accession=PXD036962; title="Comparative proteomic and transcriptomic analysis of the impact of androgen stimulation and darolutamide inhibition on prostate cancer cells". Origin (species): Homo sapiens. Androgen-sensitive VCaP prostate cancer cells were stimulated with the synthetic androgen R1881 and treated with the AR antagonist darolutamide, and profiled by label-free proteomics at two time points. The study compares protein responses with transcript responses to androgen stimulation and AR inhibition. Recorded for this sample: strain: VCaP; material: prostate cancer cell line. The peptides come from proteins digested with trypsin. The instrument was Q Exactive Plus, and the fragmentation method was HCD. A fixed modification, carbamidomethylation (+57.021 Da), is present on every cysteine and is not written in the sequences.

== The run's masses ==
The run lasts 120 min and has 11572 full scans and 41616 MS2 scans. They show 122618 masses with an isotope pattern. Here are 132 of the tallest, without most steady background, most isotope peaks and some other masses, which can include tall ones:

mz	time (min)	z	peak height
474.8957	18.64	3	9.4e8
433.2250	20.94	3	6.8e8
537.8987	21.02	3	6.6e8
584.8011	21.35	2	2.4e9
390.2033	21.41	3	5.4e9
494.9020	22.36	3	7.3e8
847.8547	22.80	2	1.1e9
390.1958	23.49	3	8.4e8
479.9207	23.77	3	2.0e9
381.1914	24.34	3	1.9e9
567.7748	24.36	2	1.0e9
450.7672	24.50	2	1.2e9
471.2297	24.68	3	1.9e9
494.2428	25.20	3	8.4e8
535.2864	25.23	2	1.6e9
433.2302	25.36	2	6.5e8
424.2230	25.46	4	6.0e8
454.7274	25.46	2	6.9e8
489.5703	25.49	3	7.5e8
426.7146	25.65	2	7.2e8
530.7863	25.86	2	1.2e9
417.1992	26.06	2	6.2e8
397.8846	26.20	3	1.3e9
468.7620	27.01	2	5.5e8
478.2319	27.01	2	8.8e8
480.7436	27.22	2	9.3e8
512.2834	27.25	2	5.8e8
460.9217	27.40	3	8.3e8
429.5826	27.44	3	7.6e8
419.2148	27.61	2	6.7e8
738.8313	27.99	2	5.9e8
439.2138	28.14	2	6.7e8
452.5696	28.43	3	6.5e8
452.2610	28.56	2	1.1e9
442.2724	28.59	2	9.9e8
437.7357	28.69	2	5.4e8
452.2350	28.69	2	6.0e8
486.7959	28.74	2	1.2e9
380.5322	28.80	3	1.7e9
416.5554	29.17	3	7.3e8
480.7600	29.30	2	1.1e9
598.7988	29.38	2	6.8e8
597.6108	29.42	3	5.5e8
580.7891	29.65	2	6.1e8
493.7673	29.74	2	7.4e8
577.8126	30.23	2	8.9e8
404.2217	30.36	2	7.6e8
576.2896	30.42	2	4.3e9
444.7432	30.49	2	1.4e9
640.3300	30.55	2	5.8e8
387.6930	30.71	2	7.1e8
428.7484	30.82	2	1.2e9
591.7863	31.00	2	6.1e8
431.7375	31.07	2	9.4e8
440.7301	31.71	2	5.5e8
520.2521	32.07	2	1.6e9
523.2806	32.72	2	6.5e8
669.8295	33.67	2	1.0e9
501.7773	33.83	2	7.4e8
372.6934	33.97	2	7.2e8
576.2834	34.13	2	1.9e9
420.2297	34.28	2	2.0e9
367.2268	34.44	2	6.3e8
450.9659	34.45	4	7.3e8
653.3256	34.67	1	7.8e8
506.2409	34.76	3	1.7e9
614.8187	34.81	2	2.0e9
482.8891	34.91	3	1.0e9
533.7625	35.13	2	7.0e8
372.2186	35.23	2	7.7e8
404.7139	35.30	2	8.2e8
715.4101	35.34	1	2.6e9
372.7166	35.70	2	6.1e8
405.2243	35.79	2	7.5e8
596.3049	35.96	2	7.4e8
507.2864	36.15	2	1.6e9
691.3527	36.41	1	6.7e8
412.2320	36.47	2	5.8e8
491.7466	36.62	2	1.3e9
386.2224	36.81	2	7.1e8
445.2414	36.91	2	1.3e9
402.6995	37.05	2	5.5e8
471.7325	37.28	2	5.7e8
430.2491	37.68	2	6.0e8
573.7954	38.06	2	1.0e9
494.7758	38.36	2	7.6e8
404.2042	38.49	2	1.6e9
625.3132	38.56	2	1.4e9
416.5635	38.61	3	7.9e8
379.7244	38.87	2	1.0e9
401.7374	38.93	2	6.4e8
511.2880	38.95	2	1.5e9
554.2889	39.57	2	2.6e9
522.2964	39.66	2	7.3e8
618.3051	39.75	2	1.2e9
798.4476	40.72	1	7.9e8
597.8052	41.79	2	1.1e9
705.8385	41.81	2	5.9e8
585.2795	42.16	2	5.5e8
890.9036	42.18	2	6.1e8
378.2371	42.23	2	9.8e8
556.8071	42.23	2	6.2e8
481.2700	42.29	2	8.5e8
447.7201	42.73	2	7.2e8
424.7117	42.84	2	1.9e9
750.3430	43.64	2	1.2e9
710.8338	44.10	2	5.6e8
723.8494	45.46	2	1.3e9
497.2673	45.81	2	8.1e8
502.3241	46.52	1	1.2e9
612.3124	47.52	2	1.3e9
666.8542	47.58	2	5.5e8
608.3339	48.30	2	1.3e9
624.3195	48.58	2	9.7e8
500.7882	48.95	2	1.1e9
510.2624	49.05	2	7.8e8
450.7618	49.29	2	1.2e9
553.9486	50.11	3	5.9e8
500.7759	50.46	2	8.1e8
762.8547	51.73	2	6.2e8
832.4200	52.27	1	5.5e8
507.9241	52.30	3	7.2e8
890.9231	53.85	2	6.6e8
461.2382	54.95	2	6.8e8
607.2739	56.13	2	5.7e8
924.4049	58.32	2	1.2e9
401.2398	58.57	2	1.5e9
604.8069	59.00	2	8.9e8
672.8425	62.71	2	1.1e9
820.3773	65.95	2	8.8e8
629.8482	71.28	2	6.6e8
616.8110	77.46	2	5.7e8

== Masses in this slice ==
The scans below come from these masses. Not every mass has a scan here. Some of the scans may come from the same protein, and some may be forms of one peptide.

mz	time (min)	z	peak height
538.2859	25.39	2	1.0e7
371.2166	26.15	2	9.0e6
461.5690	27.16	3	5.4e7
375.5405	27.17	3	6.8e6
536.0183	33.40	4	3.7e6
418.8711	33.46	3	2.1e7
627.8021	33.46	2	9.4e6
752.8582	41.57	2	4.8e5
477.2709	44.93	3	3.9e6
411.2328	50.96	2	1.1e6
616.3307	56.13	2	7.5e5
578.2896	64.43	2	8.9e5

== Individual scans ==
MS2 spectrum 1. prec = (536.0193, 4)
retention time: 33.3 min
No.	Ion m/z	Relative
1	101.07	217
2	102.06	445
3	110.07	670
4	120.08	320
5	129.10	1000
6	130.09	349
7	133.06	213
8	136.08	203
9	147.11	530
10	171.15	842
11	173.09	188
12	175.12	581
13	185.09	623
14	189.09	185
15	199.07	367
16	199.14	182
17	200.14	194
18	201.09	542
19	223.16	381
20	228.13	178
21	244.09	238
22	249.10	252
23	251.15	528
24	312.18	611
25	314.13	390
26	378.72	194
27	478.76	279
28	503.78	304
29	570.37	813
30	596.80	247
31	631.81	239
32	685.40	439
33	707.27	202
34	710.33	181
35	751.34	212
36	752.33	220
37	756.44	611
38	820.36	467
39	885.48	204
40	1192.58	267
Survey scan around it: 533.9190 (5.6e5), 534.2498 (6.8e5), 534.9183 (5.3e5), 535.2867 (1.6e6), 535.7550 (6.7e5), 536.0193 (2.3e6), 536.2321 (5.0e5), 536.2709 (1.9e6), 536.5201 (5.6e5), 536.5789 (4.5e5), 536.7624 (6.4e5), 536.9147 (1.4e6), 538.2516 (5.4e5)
Explained peaks: 101.07 = imm Q, 102.06 = imm E, 110.07 = imm H, 120.08 = imm F, 129.10 = y1-H2O, 130.09 = y1-NH3, 147.11 = y1, 171.15 = a2, 199.14 = b2, 596.80 = y10^2, 710.33 = y6, 1192.58 = y10
Best match: VVDQEQHLPEKQDTFAEK
Certainty: 60%
Alternatives: nothing close

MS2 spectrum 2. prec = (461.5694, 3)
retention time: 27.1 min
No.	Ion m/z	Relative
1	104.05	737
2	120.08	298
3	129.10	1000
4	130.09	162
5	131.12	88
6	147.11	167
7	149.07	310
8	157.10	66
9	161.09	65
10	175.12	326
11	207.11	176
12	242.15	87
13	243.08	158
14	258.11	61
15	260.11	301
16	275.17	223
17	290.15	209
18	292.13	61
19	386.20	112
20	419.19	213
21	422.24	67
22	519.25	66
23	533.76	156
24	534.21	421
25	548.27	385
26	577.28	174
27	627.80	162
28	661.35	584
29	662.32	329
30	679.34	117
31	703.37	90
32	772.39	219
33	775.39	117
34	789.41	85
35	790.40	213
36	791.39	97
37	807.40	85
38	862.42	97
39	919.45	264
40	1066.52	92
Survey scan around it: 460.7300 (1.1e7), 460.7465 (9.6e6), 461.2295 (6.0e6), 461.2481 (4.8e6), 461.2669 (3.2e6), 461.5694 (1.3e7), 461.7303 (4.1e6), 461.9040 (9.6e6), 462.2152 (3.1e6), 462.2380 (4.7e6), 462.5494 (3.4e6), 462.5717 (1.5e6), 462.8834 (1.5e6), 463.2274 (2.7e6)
Explained peaks: 120.08 = imm F, 175.12 = y1, 290.15 = y2, 292.13 = int. SFG, 419.19 = y3, 533.76 = y9^2, 534.21 = y4, 577.28 = y10^2, 627.80 = y11^2, 703.37 = b7-H2O, 775.39 = y6, 862.42 = y7, 919.45 = y8, 1066.52 = y9
Best match: KTSFGSLKDEDR
Certainty: 99%
Alternatives: nothing close

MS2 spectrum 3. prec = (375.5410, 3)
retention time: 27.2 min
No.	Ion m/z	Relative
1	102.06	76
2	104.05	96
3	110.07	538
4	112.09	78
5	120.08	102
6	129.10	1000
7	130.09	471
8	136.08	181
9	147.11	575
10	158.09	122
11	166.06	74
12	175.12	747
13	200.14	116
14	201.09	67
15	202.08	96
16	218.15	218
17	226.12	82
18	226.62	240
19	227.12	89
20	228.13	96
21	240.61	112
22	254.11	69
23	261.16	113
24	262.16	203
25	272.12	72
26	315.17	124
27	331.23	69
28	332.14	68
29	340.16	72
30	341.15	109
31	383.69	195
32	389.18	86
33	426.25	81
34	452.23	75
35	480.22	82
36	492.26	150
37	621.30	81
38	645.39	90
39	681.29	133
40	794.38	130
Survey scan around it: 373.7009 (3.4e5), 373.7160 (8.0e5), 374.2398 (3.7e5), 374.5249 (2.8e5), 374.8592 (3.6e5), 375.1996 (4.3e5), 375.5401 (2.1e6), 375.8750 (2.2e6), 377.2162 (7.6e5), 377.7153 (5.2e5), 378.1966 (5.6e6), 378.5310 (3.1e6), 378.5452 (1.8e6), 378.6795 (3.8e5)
Explained peaks: 110.07 = imm H, 129.10 = a1, 130.09 = y1-NH3, 147.11 = y1, 200.14 = y2-H2O, 202.08 = int. SN, 218.15 = y2, 228.13 = int. NL, 240.61 = b4^2, 254.11 = b2-H2O, 272.12 = b2, 315.17 = a3, 331.23 = y3, 332.14 = b6-H2O^2, 341.15 = b6^2, 389.18 = b7-NH3^2, 452.23 = a4, 480.22 = b4, 645.39 = y6, 681.29 = b6, 794.38 = b7
Best match: [Formyl]-KDAHSNLLAK
Certainty: 85%
Alternatives: nothing close

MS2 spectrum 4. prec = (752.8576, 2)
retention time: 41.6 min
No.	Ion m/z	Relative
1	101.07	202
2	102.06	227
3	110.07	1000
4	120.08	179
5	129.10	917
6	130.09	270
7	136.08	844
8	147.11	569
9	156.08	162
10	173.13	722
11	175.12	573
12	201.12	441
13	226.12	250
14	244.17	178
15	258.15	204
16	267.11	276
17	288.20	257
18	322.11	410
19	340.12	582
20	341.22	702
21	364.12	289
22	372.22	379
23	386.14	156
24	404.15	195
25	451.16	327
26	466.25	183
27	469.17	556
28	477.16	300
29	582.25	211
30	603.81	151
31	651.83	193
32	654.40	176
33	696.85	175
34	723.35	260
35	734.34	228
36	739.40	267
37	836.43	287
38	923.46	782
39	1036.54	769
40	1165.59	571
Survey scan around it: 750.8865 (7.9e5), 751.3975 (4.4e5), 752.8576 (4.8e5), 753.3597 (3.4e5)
Explained peaks: 101.07 = imm Q, 102.06 = imm E, 110.07 = imm H, 136.08 = imm Y, 173.13 = int. LS-CO, 175.12 = y1, 201.12 = int. LS, 267.11 = int. HE, 322.11 = b3-H2O, 340.12 = b3, 451.16 = b4-H2O, 466.25 = y3, 469.17 = b4, 582.25 = b5, 651.83 = y10^2, 723.35 = y5, 836.43 = y6, 923.46 = y7, 1036.54 = y8, 1165.59 = y9
Best match: SDHELSLQEYQR
Certainty: 99%
Alternatives: nothing close

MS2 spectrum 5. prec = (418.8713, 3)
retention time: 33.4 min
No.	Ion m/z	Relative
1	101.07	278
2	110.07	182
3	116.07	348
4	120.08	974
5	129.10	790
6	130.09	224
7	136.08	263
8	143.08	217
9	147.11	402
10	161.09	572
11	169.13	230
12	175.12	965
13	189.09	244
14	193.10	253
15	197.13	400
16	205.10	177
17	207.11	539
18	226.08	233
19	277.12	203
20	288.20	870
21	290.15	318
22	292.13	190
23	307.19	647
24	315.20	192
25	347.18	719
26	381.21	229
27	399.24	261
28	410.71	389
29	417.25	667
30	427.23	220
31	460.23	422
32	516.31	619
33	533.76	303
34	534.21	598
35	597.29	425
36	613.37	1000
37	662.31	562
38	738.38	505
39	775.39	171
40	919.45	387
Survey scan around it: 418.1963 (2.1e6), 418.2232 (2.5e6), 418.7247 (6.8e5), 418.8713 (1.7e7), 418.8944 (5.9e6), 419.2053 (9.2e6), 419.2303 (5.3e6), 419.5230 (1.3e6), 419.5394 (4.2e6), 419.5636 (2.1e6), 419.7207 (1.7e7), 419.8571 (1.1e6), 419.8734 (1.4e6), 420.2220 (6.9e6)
Compared with scan 2, this peptide measures about 128.09 Da lighter. Shared peaks include scan 2's y1, y2, y4, y6, y8 and y9^2.
Explained peaks: 120.08 = imm F, 161.09 = a2, 175.12 = y1, 189.09 = b2, 290.15 = y2, 292.13 = int. SFG, 460.23 = y8^2, 533.76 = y9^2, 534.21 = y4, 662.31 = y5, 775.39 = y6, 919.45 = y8
Best match: TSFGSLKDEDR
Certainty: 99%
Alternatives: nothing close

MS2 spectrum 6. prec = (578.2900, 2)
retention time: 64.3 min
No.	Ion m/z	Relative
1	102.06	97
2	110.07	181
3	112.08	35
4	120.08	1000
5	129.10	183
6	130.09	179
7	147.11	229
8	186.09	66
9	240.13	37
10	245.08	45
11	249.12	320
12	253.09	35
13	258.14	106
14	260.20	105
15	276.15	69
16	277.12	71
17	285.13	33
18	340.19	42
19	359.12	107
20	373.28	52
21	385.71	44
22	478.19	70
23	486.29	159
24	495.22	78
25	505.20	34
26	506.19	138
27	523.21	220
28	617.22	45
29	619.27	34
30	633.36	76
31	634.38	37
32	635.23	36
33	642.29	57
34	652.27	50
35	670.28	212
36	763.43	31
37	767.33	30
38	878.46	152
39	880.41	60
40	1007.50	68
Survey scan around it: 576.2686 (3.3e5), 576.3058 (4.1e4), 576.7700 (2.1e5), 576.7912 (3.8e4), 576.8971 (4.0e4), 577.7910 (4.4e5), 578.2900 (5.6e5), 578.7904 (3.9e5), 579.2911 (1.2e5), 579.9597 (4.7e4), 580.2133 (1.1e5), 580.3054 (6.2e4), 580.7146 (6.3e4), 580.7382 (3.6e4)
Explained peaks: 102.06 = imm E, 110.07 = imm H, 120.08 = imm F, 129.10 = y1-H2O, 130.09 = y1-NH3, 147.11 = y1, 253.09 = int. DH, 258.14 = y2-H2O, 276.15 = y2, 285.13 = int. HF, 340.19 = int. PLE, 385.71 = y6^2, 486.29 = y4, 495.22 = a4, 505.20 = b4-H2O, 523.21 = b4, 633.36 = y5, 642.29 = a5, 652.27 = b5-H2O, 670.28 = b5, 767.33 = b6, 880.41 = b7
Best match: [Formyl]-ELDHFPLEK
Certainty: 85%
Alternatives: nothing close

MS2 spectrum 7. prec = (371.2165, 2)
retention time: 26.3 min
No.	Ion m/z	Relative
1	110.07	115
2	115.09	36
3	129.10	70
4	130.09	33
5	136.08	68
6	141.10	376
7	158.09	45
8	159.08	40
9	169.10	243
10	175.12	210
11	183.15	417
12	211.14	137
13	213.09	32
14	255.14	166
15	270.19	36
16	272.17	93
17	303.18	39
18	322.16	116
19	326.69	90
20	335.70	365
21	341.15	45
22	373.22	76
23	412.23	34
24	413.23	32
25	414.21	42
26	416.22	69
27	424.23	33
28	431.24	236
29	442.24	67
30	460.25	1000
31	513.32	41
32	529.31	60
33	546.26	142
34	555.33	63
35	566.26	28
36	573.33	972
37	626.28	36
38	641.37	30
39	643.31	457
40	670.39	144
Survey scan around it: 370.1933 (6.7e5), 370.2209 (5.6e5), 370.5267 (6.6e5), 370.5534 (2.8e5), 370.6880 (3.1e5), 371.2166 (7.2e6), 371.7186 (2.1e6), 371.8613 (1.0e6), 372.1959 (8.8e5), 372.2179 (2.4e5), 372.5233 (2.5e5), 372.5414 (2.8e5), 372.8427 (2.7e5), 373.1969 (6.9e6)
Explained peaks: 141.10 = a2, 158.09 = y1-NH3, 169.10 = b2, 175.12 = y1, 183.15 = int. PL-CO, 211.14 = int. PL, 255.14 = y2-NH3, 272.17 = y2, 326.69 = y6-H2O^2, 335.70 = y6^2, 373.22 = y3, 442.24 = y4-H2O, 460.25 = y4, 555.33 = y5-H2O, 573.33 = y5, 670.39 = y6
Best match: APLSTPR
Certainty: 99%
Alternatives: nothing close

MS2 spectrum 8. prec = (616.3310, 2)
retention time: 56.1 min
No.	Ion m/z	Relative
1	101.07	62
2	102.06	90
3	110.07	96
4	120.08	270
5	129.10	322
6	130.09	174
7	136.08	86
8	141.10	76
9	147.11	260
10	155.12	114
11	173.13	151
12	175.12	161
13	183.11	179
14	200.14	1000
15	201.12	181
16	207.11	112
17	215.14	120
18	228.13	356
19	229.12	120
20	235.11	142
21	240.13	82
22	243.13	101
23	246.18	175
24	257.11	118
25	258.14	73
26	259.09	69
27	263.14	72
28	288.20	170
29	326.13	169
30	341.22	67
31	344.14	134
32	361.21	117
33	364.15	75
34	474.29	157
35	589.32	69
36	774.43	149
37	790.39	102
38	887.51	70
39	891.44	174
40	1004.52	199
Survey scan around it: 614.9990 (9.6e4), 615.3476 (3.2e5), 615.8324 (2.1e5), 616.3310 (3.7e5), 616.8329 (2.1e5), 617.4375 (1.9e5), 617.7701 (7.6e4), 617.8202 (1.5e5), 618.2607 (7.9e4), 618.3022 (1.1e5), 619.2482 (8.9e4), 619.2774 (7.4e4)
Explained peaks: 129.10 = y1-H2O, 130.09 = y1-NH3, 147.11 = y1, 200.14 = a2, 201.12 = int. N[Deamidated]I-CO, 215.14 = int. LT, 228.13 = b2, 229.12 = int. N[Deamidated]I, 246.18 = y2, 341.22 = b3, 344.14 = int. N[Deamidated]ID, 361.21 = y3, 474.29 = y4, 589.32 = y5, 790.39 = y7, 891.44 = y8, 1004.52 = y9
Best match: NILTSNN[Deamidated]IDVK
Certainty: 95%
Alternatives: nothing close

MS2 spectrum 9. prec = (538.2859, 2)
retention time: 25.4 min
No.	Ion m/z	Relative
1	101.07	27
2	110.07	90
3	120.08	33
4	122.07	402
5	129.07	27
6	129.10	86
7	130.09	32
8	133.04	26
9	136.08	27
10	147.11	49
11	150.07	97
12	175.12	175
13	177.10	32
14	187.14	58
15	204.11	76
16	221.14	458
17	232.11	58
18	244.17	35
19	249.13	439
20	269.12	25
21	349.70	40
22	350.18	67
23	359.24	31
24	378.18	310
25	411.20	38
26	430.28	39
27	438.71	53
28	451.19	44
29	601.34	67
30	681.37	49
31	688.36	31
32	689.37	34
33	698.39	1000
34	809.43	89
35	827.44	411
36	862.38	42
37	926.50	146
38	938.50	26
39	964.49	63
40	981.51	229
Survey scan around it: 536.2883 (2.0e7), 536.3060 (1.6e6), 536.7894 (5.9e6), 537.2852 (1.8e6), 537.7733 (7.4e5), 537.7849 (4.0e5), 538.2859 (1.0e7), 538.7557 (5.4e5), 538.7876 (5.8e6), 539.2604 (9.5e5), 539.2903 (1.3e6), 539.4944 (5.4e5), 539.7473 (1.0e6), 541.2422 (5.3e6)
Explained peaks: none made
Best match: no peptide assigned

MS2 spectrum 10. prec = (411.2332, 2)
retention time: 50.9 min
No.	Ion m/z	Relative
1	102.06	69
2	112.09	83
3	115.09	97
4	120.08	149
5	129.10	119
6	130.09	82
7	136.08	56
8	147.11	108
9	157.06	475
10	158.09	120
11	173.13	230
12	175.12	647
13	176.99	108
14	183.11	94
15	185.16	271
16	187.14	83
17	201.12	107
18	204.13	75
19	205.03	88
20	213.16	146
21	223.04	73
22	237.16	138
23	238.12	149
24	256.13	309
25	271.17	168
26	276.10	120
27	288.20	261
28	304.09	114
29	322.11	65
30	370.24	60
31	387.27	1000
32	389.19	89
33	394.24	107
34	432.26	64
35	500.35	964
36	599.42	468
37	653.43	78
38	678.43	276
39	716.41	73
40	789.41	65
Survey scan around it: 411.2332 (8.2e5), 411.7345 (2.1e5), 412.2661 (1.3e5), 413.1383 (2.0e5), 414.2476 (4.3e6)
Explained peaks: 112.09 = imm R-NH3, 158.09 = y1-NH3, 173.13 = int. SI-CO, 175.12 = y1, 183.11 = int. SI-H2O, 185.16 = int. IV-CO, 201.12 = int. SI, 213.16 = int. IV, 271.17 = y2-NH3, 288.20 = y2, 304.09 = b3-H2O, 322.11 = b3, 370.24 = y3-NH3, 387.27 = y3, 500.35 = y4, 716.41 = y6-H2O
Best match: SM[Oxidation]SIVLR
Certainty: 55%
Alternatives: nothing close

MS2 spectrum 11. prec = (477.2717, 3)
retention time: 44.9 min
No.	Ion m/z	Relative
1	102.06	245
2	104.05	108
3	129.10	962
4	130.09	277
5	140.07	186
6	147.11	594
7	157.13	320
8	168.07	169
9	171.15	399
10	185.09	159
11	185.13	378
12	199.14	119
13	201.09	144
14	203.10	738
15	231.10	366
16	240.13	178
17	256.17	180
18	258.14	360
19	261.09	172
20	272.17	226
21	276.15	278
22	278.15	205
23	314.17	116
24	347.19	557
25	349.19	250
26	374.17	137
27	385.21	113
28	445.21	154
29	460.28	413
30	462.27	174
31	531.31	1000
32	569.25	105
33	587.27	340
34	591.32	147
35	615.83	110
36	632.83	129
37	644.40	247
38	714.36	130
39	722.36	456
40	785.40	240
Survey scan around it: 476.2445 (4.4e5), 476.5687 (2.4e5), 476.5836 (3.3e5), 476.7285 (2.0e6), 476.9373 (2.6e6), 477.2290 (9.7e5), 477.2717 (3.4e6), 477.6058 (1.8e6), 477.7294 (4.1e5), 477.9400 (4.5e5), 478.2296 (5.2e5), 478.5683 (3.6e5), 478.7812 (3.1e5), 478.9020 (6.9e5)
Explained peaks: none made
Best match: no reliable match

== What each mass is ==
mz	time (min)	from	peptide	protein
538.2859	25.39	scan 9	unknown	-
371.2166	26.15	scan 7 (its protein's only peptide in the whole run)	APLSTPR	SIRT2 (rests on one peptide)
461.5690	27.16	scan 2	KTSFGSLKDEDR	NDUFV1
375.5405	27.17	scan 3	[Formyl]-KDAHSNLLAK	NIPSNAP2
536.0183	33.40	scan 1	VVDQEQHLPEKQDTFAEK (uncertain)	VPS13A, if the peptide is right
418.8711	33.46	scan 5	TSFGSLKDEDR	NDUFV1
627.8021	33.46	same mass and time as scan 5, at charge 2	TSFGSLKDEDR	NDUFV1
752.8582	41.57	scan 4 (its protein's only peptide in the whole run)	SDHELSLQEYQR	ARHGEF38 (rests on one peptide)
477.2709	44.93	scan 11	unknown	-
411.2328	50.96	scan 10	SM[Oxidation]SIVLR (uncertain)	VPS13A, if the peptide is right
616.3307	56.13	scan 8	NILTSNN[Deamidated]IDVK	APOD
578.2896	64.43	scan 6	[Formyl]-ELDHFPLEK	FECH

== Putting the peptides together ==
- Scans 2 and 5: 2 peptides of NADH dehydrogenase [ubiquinone] flavoprotein 1, mitochondrial (NDUFV1, P49821). These scans cover residues 29-40 of its 464 residues.